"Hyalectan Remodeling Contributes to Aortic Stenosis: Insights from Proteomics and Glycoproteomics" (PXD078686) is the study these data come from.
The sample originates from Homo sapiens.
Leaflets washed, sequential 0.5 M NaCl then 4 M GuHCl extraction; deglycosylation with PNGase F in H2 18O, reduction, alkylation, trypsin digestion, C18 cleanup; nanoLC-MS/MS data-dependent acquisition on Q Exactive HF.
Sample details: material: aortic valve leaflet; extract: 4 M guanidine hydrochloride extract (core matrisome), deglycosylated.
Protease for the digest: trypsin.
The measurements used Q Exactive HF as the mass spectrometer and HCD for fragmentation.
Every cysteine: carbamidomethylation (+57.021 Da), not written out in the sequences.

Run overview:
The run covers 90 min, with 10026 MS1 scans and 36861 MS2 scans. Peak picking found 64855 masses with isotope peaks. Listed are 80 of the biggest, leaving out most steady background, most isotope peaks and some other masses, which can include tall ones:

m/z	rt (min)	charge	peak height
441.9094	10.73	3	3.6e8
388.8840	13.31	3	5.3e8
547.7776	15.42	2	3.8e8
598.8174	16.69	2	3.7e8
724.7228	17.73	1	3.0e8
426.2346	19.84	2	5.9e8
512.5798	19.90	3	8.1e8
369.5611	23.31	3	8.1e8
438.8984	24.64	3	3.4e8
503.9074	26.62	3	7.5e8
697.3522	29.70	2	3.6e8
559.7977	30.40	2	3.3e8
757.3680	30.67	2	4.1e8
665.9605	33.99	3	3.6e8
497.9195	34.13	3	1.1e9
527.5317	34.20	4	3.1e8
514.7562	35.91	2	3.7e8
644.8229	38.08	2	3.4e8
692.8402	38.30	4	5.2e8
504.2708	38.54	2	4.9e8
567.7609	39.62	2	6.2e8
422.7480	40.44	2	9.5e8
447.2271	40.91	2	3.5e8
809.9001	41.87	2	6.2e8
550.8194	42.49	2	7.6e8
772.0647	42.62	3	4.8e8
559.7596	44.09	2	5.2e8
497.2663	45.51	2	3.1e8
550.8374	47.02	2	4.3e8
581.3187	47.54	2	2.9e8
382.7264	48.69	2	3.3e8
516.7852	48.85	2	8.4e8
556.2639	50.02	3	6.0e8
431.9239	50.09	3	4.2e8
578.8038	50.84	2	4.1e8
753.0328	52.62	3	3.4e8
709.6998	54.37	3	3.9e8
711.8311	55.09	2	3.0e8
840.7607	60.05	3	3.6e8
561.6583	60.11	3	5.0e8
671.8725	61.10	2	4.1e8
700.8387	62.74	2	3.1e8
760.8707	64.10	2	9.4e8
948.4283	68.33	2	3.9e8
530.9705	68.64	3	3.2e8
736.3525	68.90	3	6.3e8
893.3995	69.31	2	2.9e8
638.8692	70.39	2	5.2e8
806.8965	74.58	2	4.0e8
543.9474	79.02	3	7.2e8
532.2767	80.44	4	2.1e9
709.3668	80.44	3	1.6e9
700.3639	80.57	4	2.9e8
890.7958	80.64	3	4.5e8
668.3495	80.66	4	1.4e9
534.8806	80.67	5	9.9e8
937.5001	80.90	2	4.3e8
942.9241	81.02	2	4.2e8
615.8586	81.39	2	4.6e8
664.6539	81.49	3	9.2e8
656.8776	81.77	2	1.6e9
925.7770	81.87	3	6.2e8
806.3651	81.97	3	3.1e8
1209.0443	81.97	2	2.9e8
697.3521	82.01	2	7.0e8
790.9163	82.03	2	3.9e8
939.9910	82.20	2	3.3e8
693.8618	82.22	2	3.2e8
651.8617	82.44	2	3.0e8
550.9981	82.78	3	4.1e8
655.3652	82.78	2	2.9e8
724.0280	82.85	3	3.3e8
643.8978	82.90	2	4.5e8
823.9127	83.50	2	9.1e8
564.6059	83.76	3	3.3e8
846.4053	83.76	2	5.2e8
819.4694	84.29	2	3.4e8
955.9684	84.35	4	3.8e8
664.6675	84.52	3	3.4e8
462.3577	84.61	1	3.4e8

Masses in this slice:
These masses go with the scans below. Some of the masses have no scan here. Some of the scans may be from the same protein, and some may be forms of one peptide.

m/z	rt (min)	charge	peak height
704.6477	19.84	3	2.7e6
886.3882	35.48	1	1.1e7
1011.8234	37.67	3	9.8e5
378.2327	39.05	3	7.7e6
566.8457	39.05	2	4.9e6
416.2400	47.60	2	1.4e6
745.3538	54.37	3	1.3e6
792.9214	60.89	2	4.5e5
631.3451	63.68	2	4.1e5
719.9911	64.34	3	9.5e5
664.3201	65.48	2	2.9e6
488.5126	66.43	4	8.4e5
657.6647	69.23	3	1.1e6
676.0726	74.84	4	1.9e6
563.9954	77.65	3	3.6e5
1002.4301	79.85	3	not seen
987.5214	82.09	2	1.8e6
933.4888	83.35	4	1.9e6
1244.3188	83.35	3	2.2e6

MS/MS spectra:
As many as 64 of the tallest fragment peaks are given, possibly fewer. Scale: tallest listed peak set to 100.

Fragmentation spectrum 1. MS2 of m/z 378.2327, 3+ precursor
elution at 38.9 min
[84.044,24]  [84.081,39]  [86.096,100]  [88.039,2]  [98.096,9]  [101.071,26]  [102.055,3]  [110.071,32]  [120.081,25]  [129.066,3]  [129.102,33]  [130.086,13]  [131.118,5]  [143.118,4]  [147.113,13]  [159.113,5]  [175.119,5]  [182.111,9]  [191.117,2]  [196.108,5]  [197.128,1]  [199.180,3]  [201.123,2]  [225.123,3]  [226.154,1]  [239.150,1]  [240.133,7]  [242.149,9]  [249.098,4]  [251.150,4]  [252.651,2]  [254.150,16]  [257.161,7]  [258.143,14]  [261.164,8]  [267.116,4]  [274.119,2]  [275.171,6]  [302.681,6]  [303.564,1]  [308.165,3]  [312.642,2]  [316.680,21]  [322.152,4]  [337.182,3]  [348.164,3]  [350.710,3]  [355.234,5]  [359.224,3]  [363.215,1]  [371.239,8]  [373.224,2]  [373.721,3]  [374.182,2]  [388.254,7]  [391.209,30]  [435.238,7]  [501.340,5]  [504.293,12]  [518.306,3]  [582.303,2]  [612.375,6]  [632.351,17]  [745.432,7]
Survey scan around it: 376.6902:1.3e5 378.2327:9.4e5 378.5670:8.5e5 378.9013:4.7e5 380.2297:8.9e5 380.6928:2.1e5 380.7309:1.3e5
Best candidate: RFLSQLIQK
Probability correct: 90%
Other possibilities: RFSLQLIQK - 10%
Protein: RNA helicase aquarius (AQR, O60306)
Assigned peaks, assuming the first: immonium Q-NH3 (84.044), immonium K-NH3 (84.081), immonium L/I (86.096), immonium Q (101.071), immonium F (120.081), y1-H2O (129.102), y1-NH3 (130.086), y1 (147.113), int(LS) (201.123), int(QL) (242.149), b4++ (252.651), y2-H2O (257.161), y2-NH3 (258.143), y2 (275.171), b5-NH3++ (308.165), b5++ (316.680), int(QLI) (355.234), b6++ (373.224), y3 (388.254), y4 (501.340), b4 (504.293), y5-NH3 (612.375), b5 (632.351), b6 (745.432)

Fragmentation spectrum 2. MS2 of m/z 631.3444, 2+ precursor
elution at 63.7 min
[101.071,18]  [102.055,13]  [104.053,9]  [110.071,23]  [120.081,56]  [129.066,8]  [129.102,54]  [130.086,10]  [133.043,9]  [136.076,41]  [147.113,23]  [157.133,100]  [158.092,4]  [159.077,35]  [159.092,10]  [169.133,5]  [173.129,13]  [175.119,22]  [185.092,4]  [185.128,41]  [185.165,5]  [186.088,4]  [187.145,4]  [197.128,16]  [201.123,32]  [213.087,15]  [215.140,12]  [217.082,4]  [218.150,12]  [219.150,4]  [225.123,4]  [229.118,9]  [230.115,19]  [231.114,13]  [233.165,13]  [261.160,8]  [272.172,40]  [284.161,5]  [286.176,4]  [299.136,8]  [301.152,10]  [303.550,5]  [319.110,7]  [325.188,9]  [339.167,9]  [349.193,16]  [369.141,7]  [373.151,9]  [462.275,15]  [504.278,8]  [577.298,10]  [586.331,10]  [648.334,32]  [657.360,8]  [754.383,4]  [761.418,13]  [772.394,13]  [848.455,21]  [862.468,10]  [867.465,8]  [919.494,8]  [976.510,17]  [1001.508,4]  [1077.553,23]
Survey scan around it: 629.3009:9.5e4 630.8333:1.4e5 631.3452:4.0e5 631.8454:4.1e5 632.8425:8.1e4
Best candidate: AITGASLADIMAK
Probability correct: 99%
Protein: Large ribosomal subunit protein eL24 (RPL24, P83731)
Assigned peaks: immonium M (104.053), y1-H2O (129.102), y1-NH3 (130.086), y1 (147.113), a2 (157.133), b2 (185.128), y2-NH3 (201.123), y2 (218.150), int(TGA) (230.115), b3 (286.176), b4-H2O (325.188), y3 (349.193), y4 (462.275), y5 (577.298), y6 (648.334), y7 (761.418), y8 (848.455), y9 (919.494), y10 (976.510), y11 (1077.553)

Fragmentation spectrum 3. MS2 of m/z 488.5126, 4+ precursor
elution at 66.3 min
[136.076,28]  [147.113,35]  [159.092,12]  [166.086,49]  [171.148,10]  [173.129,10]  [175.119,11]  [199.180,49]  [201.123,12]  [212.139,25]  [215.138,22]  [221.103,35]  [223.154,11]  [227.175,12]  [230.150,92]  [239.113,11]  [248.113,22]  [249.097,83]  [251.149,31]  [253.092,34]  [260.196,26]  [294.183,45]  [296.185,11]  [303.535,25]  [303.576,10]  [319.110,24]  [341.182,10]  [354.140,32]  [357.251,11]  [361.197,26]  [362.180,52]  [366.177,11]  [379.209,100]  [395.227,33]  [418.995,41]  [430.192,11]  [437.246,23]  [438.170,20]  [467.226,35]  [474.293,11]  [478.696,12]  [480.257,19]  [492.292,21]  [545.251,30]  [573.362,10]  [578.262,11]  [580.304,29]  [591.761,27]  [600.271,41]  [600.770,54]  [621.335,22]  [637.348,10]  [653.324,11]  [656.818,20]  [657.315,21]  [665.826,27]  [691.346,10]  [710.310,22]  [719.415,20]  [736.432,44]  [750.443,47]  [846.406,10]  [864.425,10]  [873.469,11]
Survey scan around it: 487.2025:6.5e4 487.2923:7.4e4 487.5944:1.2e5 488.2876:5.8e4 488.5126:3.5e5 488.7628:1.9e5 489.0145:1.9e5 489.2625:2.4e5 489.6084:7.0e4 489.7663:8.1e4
Best candidate: LQHLENELTHDIITKF
Probability correct: 99%
Protein: Alpha-1-antitrypsin (SERPINA1, P01009)
Assigned peaks: y1 (166.086), y2 (294.183), int(THD) (354.140), b3-H2O (361.197), b3-NH3 (362.180), int(HDI) (366.177), b3 (379.209), y3 (395.227), y7++ (437.246), int(LTHD) (467.226), b8-H2O++ (480.257), b4 (492.292), b5 (621.335), b11-H2O++ (656.818), b11-NH3++ (657.315), b11++ (665.826), y6 (736.432), b7-H2O (846.406), b7 (864.425), y7 (873.469)

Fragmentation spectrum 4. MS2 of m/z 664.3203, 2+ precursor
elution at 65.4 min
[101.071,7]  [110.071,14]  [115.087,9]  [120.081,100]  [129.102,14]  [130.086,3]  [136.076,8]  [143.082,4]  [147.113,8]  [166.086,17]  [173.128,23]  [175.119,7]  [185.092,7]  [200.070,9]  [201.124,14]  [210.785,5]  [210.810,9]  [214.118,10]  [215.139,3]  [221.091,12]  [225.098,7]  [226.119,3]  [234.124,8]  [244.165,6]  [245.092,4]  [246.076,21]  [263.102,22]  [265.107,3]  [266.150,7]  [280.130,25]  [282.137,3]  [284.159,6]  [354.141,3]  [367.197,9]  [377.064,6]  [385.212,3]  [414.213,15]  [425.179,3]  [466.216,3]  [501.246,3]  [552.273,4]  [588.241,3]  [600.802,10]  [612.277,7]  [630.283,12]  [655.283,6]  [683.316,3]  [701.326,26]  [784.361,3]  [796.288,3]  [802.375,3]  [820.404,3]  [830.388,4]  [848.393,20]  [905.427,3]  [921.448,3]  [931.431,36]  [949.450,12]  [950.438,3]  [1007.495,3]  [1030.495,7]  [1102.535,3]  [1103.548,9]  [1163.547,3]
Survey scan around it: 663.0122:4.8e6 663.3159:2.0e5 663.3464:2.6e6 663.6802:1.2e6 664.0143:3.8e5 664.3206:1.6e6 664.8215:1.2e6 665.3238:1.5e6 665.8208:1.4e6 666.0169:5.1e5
Best candidate: LYHSEAFTVNF
Probability correct: 99%
Protein: Alpha-1-antitrypsin (SERPINA1, P01009)
Assigned peaks: immonium H (110.071), immonium F (120.081), immonium Y (136.076), y1 (166.086), int(TV-CO) (173.128), int(TV) (201.124), int(VN) (214.118), int(HS) (225.098), y2-NH3 (263.102), y2 (280.130), int(HSE) (354.141), b3 (414.213), int(HSEA) (425.179), b8-H2O++ (466.216), b4 (501.246), b5-H2O (612.277), b5 (630.283), b6-H2O (683.316), b6 (701.326), a7 (820.404), b7-H2O (830.388), b7 (848.393), a8 (921.448), b8-H2O (931.431), b8 (949.450), b9-H2O (1030.495)

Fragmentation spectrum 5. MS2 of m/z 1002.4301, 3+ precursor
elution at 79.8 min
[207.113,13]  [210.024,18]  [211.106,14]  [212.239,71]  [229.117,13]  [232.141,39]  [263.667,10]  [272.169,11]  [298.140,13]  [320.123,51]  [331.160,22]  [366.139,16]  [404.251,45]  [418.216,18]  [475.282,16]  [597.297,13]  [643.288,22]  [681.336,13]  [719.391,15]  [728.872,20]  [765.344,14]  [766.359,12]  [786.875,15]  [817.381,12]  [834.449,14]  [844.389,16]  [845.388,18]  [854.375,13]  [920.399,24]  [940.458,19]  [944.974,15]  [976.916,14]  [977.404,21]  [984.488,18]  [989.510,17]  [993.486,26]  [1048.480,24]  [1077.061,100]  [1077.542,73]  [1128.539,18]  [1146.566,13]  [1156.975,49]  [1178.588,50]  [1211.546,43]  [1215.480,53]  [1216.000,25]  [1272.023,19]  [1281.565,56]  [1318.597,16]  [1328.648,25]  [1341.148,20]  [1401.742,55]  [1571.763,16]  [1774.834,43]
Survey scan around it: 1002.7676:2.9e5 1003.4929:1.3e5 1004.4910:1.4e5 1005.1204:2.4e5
Best candidate: EVSFLN(deam)CSLDNGGCTHYCLEEVGWR picked at isotope +2
Probability correct: 70%
Other possibilities: EVSFLNCSLDN(deam)GGCTHYCLEEVGWR picked at isotope +2 - 15%; none of these - 15%
Protein: Vitamin K-dependent protein C (PROC, P04070)
Assigned peaks, assuming the first: b2-H2O (211.106), b2 (229.117), b3-H2O (298.140), y3 (418.216), y16++ (976.916), y8 (1048.480), y19++ (1156.975), y9 (1211.546)

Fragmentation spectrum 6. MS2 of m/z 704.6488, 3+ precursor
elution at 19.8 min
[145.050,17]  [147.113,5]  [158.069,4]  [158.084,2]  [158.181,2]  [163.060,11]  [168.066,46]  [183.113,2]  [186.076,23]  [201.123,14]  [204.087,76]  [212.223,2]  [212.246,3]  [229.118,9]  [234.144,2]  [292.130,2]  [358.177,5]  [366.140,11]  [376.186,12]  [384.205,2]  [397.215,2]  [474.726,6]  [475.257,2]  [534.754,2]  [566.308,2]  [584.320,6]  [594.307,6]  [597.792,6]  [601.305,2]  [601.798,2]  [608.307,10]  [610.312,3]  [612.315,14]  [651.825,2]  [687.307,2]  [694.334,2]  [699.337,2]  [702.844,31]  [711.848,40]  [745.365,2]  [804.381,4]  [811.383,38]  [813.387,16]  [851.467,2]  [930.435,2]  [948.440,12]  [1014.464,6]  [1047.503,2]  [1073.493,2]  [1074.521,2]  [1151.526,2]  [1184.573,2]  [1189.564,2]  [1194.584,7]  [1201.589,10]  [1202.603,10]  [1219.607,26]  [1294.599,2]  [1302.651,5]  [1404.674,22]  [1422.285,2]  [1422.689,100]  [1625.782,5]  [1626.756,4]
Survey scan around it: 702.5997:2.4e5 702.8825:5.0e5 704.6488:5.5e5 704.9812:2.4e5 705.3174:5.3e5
Best candidate: EVFVHPN(HexNAc2Hex3)YSK
Probability correct: 90%
Protein: Vitamin K-dependent protein C (PROC, P04070)
Assigned peaks: y1 (147.113), HexNAc-2H2O (168.066), HexNAc-H2O (186.076), a2 (201.123), HexNAc (204.087), b2 (229.118), y2 (234.144), b3-H2O (358.177), HexHexNAc (366.140), b3 (376.186), int(FVH) (384.205), y3 (397.215), b4 (475.257), a5 (584.320), b5-H2O (594.307), y5 (608.307), Y0++ (610.312), b5 (612.315), Y1++ (711.848), y6 (745.365), Y2++ (813.387), b9 (1073.493), Y0 (1219.607), Y1 (1422.689), Y2 (1625.782)

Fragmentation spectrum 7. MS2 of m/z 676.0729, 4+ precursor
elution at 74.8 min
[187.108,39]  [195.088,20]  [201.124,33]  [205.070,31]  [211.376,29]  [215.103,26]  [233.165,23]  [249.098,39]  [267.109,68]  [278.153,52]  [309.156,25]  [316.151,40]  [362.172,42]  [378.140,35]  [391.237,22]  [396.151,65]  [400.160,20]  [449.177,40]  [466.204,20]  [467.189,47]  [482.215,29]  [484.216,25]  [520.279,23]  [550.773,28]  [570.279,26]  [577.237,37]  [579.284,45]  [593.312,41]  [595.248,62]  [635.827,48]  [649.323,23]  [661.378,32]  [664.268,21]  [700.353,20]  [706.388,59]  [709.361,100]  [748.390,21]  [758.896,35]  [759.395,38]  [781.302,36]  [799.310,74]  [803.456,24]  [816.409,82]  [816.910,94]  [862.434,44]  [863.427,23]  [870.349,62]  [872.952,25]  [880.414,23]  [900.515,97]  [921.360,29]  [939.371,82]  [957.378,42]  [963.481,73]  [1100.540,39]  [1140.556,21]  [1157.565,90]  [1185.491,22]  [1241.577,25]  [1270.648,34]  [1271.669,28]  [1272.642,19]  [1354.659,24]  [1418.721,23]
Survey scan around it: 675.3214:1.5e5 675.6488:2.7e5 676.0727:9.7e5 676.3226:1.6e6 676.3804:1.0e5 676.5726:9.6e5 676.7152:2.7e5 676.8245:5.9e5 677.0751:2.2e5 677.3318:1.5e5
Best candidate: EHEAQSN(deam)ASLDVFLGHTNVEELMK picked at isotope +2
Probability correct: 80%
Other possibilities: EHEAQSNASLDVFLGHTNVEELMK picked at isotope +3 - 5%
Protein: Complement C1r subcomponent (C1R, P00736)
Assigned peaks, assuming the first: int(DV-CO) (187.108), int(GH) (195.088), int(SL) (201.124), int(DV) (215.103), b2-H2O (249.098), b2 (267.109), y2 (278.153), int(SLD) (316.151), int(DVF) (362.172), b3-H2O (378.140), y3 (391.237), b3 (396.151), b4-H2O (449.177), int(HEAQ) (466.204), b4 (467.189), y4 (520.279), y9++ (550.773), y10-H2O++ (570.279), b5-H2O (577.237), y10++ (579.284), b5 (595.248), y11++ (635.827), y5 (649.323), b6-H2O (664.268), y12-H2O++ (700.353), y12++ (709.361), y6 (748.390), y13++ (758.896), y13++ isotope (759.395), y14++ (816.409), y14++ isotope (816.910), y7 (862.434), y15++ (872.952), y8 (963.481), y9 (1100.540), y10 (1157.565), y11 (1270.648)

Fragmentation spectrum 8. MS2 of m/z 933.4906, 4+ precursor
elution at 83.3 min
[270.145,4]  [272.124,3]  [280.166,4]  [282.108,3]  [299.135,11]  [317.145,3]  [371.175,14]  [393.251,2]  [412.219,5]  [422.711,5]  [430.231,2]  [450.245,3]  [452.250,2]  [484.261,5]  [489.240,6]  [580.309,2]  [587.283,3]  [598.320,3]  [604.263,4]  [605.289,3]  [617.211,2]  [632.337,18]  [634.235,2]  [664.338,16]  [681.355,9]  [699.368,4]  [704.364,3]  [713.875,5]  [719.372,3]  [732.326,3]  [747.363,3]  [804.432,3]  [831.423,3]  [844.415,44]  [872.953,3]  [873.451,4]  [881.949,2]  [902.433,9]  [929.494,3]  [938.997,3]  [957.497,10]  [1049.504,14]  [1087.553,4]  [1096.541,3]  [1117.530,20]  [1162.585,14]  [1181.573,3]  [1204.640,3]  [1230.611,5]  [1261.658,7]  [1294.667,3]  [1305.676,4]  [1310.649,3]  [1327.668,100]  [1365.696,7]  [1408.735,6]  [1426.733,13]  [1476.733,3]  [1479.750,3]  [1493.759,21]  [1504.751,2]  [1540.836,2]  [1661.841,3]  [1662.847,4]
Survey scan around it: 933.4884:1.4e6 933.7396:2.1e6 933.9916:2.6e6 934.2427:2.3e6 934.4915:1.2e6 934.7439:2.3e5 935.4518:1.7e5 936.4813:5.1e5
Best candidate: STTDNDIALLHLAQPATLSQTIVPICLPDSGLAER
Probability correct: 90%
Protein: Vitamin K-dependent protein C (PROC, P04070)
Assigned peaks: int(PAT) (270.145), b3-H2O (272.124), int(SQT-H2O) (299.135), int(SQT) (317.145), int(PIC) (371.175), y8++ (422.711), int(TLSQ) (430.231), int(HLAQ) (450.245), int(PICL) (484.261), int(PATLSQ) (598.320), b6-NH3 (617.211), y6 (632.337), b6 (634.235), y12++ (664.338), y13++ (713.875), y7 (747.363), b16++ (831.423), y8 (844.415), b17-H2O++ (872.953), b17-NH3++ (873.451), b17++ (881.949), b18-H2O++ (929.494), y9 (957.497), b21-H2O++ (1087.553), y10 (1117.530), b11 (1181.573), y11 (1230.611), b12 (1294.667), y12-NH3 (1310.649), y12 (1327.668), b13 (1365.696), y13-H2O (1408.735), y13 (1426.733), b14-NH3 (1476.733), b14 (1493.759), y29-NH3++ (1540.836), b16 (1661.841), b16 isotope (1662.847)

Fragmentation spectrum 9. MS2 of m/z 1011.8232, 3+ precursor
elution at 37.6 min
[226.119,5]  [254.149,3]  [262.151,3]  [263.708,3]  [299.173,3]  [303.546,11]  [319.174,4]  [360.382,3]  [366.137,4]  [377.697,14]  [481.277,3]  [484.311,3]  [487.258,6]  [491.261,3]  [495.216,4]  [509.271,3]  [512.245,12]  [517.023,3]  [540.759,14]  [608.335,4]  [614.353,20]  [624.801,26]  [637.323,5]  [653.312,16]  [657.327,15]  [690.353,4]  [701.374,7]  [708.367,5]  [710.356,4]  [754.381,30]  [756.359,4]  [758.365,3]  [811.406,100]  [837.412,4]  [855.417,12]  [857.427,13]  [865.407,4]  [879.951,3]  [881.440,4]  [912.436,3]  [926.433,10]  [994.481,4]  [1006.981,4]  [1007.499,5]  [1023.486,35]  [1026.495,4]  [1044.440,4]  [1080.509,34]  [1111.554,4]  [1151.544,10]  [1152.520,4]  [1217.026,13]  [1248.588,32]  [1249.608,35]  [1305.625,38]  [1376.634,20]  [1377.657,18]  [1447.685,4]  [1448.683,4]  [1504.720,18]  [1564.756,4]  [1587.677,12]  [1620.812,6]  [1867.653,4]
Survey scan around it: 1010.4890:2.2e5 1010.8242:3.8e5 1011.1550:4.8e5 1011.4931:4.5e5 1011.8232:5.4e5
Best candidate: MAFLRSMWGVLSALGRSGAELCTGCGSR picked at isotope +3
Probability correct: 75%
Other possibilities: none of these - 25%
Protein: Transcription factor A, mitochondrial (TFAM, Q00059), if the peptide is right
Assigned peaks: y2 (262.151), y3 (319.174), b8++ (512.245), b9++ (540.759), b12++ (690.353), b7 (837.412), y18++ (926.433), b8 (1023.486), b9 (1080.509), b26-NH3++ (1376.634), b15 (1620.812)

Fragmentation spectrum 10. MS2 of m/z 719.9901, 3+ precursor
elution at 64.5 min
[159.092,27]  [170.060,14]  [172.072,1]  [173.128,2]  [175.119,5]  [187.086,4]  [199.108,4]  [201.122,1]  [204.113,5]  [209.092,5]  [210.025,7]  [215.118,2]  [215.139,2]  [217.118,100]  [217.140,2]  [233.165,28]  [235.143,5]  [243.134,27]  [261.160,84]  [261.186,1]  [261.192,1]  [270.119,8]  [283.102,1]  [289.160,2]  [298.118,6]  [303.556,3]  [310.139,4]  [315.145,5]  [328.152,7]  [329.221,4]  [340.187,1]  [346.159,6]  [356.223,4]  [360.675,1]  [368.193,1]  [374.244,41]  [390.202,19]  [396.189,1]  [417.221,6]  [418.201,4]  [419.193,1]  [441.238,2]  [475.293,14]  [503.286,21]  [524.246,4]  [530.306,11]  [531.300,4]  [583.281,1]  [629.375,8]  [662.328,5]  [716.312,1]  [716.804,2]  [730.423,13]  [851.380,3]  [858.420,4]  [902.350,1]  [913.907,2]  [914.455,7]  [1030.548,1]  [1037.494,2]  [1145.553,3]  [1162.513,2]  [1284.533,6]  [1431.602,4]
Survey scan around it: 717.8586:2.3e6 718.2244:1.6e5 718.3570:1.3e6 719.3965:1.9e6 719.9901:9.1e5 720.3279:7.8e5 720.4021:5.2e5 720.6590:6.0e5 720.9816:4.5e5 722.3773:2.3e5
Best candidate: WQQGNIFSCSVMHEALHN
Probability correct: 90%
Protein: Immunoglobulin heavy constant gamma 3 (IGHG3, P01860)
Assigned peaks: immonium W (159.092), y2 (270.119), b2-NH3 (298.118), b2 (315.145), y6++ (360.675), y5 (583.281), y12++ (716.312), y7 (851.380), y16-NH3++ (913.907), y9 (1037.494), y11 (1284.533), y12 (1431.602)

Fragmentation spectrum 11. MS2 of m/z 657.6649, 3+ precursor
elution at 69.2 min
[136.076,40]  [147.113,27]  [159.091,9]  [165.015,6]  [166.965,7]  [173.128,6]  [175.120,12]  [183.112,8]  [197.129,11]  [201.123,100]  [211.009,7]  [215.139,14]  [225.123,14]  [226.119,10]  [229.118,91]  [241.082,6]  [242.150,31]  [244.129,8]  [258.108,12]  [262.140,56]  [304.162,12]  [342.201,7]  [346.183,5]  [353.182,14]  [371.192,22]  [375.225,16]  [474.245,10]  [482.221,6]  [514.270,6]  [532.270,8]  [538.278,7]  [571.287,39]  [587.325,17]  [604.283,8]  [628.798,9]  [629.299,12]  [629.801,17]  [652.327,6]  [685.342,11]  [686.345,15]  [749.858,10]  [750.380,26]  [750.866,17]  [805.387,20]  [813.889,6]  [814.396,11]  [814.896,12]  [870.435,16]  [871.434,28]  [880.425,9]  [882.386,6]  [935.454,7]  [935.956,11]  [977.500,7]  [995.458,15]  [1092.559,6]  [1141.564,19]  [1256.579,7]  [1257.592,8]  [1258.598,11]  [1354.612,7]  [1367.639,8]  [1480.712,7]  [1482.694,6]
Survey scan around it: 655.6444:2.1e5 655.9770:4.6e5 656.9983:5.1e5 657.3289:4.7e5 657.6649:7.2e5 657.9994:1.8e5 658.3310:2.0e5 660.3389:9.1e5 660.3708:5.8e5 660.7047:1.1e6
Best candidate: VELCSFSGYKIYPGHGR picked at isotope +1
Probability correct: 45%
Other possibilities: none of these - 55%
Protein: Large ribosomal subunit protein eL24 (RPL24, P83731), if the peptide is right
Assigned peaks: immonium Y (136.076), y1 (175.120), a2 (201.123), b2 (229.118), y5++ (262.140), b3 (342.201), y6 (686.345), y14++ (814.896), y15++ (871.434), y16++ (935.956)

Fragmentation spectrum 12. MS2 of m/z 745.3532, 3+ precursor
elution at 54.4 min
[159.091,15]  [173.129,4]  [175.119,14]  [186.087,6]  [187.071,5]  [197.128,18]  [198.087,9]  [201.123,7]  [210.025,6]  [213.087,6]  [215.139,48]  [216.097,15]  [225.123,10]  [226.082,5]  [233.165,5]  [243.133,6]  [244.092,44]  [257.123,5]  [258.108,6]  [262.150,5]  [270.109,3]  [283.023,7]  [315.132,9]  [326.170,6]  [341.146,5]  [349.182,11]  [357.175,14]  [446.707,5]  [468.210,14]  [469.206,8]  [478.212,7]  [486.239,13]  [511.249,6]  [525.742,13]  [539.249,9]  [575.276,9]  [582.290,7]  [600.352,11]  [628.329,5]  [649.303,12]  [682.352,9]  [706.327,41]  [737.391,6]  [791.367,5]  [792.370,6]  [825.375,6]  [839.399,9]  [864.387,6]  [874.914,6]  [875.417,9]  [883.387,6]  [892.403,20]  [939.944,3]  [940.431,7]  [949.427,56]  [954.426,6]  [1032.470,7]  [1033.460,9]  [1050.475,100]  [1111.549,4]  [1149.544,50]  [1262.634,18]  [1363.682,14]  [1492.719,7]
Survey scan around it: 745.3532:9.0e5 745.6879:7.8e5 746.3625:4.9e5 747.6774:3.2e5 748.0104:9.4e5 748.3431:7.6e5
Best candidate: ELNQ(deam)AGQETLVTGWGYHSSR
Probability correct: 65%
Other possibilities: ELN(deam)QAGQETLVTGWGYHSSR - 30%
Protein: Vitamin K-dependent protein C (PROC, P04070)
Assigned peaks, assuming the first: immonium W (159.091), int(VT-CO) (173.129), y1 (175.119), int(GQ) (186.087), int(VT) (201.123), a2 (215.139), int(NQ(deam)-CO) (216.097), b2-H2O (225.123), b2 (243.133), int(NQ(deam)) (244.092), int(AGQ) (257.123), int(QE) (258.108), y2 (262.150), int(NQ(deam)A) (315.132), y3 (349.182), b3 (357.175), y7++ (446.707), b4-H2O (468.210), y4-NH3 (469.206), y4 (486.239), y9++ (525.742), b5-H2O (539.249), y10++ (575.276), y5 (649.303), y12++ (682.352), y6 (706.327), y15++ (839.399), y16++ (874.914), y16++ isotope (875.417), y7 (892.403), y8 (949.427), b9-H2O (954.426), y9-H2O (1032.470), y9-NH3 (1033.460), y9 (1050.475), y10 (1149.544), y11 (1262.634), y12 (1363.682), y13 (1492.719)

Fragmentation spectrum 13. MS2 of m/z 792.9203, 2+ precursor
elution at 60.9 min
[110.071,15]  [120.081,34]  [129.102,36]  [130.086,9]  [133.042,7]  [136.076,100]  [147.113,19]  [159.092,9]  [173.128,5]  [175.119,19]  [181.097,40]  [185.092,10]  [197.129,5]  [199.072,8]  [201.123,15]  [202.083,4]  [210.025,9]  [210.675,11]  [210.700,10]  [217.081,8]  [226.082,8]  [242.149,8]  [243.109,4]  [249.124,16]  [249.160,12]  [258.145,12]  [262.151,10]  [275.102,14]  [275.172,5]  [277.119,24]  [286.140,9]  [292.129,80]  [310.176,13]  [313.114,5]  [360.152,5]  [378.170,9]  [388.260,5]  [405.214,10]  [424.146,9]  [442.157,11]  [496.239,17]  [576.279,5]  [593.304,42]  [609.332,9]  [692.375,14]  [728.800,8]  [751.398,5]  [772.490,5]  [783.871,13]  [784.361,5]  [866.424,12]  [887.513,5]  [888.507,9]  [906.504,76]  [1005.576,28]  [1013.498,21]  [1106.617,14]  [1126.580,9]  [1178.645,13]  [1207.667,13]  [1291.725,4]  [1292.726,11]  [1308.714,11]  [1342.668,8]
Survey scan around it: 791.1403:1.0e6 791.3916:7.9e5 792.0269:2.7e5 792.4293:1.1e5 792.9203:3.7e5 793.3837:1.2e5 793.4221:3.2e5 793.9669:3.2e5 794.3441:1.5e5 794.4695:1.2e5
Best candidate: FETTTVITVPTGYR
Probability correct: 99%
Protein: Complement C1r subcomponent (C1R, P00736)
Assigned peaks: immonium F (120.081), immonium Y (136.076), int(TV-CO) (173.128), y1 (175.119), int(VP) (197.129), int(TV) (201.123), a2 (249.124), b2 (277.119), b3-H2O (360.152), b3 (378.170), y5-NH3 (576.279), y5 (593.304), y6 (692.375), y8 (906.504), y9 (1005.576), y10 (1106.617), y11 (1207.667), y12 (1308.714)

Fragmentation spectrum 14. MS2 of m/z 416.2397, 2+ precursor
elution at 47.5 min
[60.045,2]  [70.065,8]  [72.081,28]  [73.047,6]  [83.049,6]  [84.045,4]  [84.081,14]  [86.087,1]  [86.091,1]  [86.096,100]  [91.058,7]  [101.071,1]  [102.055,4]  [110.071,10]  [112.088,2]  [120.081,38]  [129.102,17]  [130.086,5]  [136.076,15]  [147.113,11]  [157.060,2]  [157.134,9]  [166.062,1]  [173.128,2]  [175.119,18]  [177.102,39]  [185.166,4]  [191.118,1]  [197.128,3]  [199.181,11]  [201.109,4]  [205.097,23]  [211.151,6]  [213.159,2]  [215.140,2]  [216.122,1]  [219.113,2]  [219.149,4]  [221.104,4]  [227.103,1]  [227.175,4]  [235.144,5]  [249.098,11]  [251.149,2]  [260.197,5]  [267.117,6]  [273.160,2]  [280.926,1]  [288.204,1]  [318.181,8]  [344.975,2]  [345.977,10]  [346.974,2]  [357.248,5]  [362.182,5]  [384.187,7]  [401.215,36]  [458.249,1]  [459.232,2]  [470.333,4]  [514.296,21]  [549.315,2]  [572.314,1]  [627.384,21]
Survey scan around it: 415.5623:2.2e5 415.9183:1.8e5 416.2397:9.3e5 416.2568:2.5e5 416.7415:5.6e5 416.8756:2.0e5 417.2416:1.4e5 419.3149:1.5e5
Best candidate: unidentified

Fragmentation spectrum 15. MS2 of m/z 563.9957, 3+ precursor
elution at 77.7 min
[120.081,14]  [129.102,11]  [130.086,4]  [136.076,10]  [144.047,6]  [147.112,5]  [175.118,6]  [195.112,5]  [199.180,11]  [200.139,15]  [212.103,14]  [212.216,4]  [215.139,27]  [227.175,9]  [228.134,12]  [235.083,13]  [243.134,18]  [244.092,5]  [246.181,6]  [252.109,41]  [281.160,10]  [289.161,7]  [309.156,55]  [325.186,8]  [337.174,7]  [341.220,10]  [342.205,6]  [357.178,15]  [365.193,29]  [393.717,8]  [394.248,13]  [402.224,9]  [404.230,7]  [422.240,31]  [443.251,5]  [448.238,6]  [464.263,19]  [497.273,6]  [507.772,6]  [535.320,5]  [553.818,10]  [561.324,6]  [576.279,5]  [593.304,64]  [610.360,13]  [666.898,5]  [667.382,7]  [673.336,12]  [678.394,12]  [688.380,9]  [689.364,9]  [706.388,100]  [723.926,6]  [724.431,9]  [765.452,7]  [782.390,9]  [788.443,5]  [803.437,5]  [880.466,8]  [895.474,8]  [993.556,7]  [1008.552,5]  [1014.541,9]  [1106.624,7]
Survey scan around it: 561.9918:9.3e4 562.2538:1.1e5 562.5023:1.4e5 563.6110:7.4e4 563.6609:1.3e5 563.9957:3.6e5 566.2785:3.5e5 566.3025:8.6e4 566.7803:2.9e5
Best candidate: LQRYALNRITVWR picked at isotope +1
Probability correct: 30%
Other possibilities: none of these - 70%
Protein: Ribosomal biogenesis protein LAS1L (LAS1L, Q9Y4W2), if the peptide is right
Assigned peaks: immonium Y (136.076), y1 (175.118), b4++ (281.160), y7-NH3++ (464.263), b4 (561.324), y11++ (724.431), y12++ (788.443)

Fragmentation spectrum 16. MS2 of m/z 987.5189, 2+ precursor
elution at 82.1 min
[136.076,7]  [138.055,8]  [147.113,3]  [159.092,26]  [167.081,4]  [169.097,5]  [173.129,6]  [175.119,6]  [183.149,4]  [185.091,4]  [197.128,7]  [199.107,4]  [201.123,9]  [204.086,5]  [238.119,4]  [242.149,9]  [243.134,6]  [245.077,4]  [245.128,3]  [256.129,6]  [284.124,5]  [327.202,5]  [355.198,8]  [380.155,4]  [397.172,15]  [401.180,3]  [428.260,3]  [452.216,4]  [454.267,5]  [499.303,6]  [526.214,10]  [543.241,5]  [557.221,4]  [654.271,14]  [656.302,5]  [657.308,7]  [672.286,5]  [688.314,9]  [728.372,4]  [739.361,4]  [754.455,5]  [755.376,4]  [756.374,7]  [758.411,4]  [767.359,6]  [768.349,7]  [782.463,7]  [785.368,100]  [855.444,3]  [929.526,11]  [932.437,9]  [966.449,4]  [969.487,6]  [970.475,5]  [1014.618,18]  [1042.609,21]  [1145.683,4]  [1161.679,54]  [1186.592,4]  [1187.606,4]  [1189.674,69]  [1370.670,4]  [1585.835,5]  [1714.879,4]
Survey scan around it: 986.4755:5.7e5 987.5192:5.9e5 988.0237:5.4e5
Best candidate: RTVAAPSVFIFPPSDEQL
Probability correct: 99%
Protein: Immunoglobulin kappa constant (IGKC, P01834)
Assigned peaks: int(PS-H2O) (167.081), int(AP) (169.097), int(TV-CO) (173.129), int(PS) (185.091), int(TV) (201.123), int(APS-H2O) (238.119), y2-H2O (242.149), y2-NH3 (243.134), int(DE) (245.077), int(FP) (245.128), int(APS) (256.129), int(APSV) (355.198), int(PPSD) (397.172), b4 (428.260), b5 (499.303), int(PPSDE) (526.214), int(PSDEQ) (557.221), int(PPSDEQ) (654.271), y6 (688.314), a8 (754.455), y7-H2O (767.359), y7-NH3 (768.349), b8 (782.463), y7 (785.368), b9 (929.526), y8 (932.437), b10 (1042.609), a11 (1161.679), b11 (1189.674), b15 (1585.835), b16 (1714.879)

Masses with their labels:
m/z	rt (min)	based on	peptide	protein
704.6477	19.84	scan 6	EVFVHPN(HexNAc2Hex3)YSK	PROC
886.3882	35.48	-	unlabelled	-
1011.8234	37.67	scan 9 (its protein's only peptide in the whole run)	MAFLRSMWGVLSALGRSGAELCTGCGSR picked at isotope +3 (uncertain)	TFAM, if the peptide is right (rests on one peptide)
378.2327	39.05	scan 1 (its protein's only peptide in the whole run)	RFLSQLIQK	AQR (rests on one peptide)
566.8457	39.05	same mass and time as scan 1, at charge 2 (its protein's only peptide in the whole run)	RFLSQLIQK	AQR (rests on one peptide)
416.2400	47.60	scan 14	unlabelled	-
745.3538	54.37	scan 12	ELNQ(deam)AGQETLVTGWGYHSSR (site uncertain)	PROC
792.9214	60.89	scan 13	FETTTVITVPTGYR	C1R
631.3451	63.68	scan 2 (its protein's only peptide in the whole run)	AITGASLADIMAK	RPL24 (rests on one peptide)
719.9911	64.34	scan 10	WQQGNIFSCSVMHEALHN	IGHG3
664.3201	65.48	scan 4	LYHSEAFTVNF	SERPINA1
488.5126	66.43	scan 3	LQHLENELTHDIITKF	SERPINA1
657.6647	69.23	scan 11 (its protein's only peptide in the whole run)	VELCSFSGYKIYPGHGR picked at isotope +1 (only a guess)	RPL24, if the peptide is right (rests on one peptide)
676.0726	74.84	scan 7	EHEAQSN(deam)ASLDVFLGHTNVEELMK picked at isotope +2 (uncertain)	C1R
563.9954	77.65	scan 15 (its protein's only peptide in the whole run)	LQRYALNRITVWR picked at isotope +1 (only a guess)	LAS1L, if the peptide is right (rests on one peptide)
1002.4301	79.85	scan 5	EVSFLN(deam)CSLDNGGCTHYCLEEVGWR picked at isotope +2 (uncertain)	PROC
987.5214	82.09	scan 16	RTVAAPSVFIFPPSDEQL	IGKC
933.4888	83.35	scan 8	STTDNDIALLHLAQPATLSQTIVPICLPDSGLAER	PROC
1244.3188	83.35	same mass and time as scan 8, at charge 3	STTDNDIALLHLAQPATLSQTIVPICLPDSGLAER	PROC

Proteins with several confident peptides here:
- Scans 3 and 4: 2 peptides of Alpha-1-antitrypsin (SERPINA1, P01009). These scans cover residues 161-171 and 284-299 of its 418 residues.
- Scans 5, 6, 8 and 12: 4 peptides of Vitamin K-dependent protein C (PROC, P04070). These scans cover residues 134-158 and 284-348 of its 461 residues.
- Scans 7 and 13: 2 peptides of Complement C1r subcomponent (C1R, P00736). These scans cover residues 42-55 and 508-531 of its 705 residues.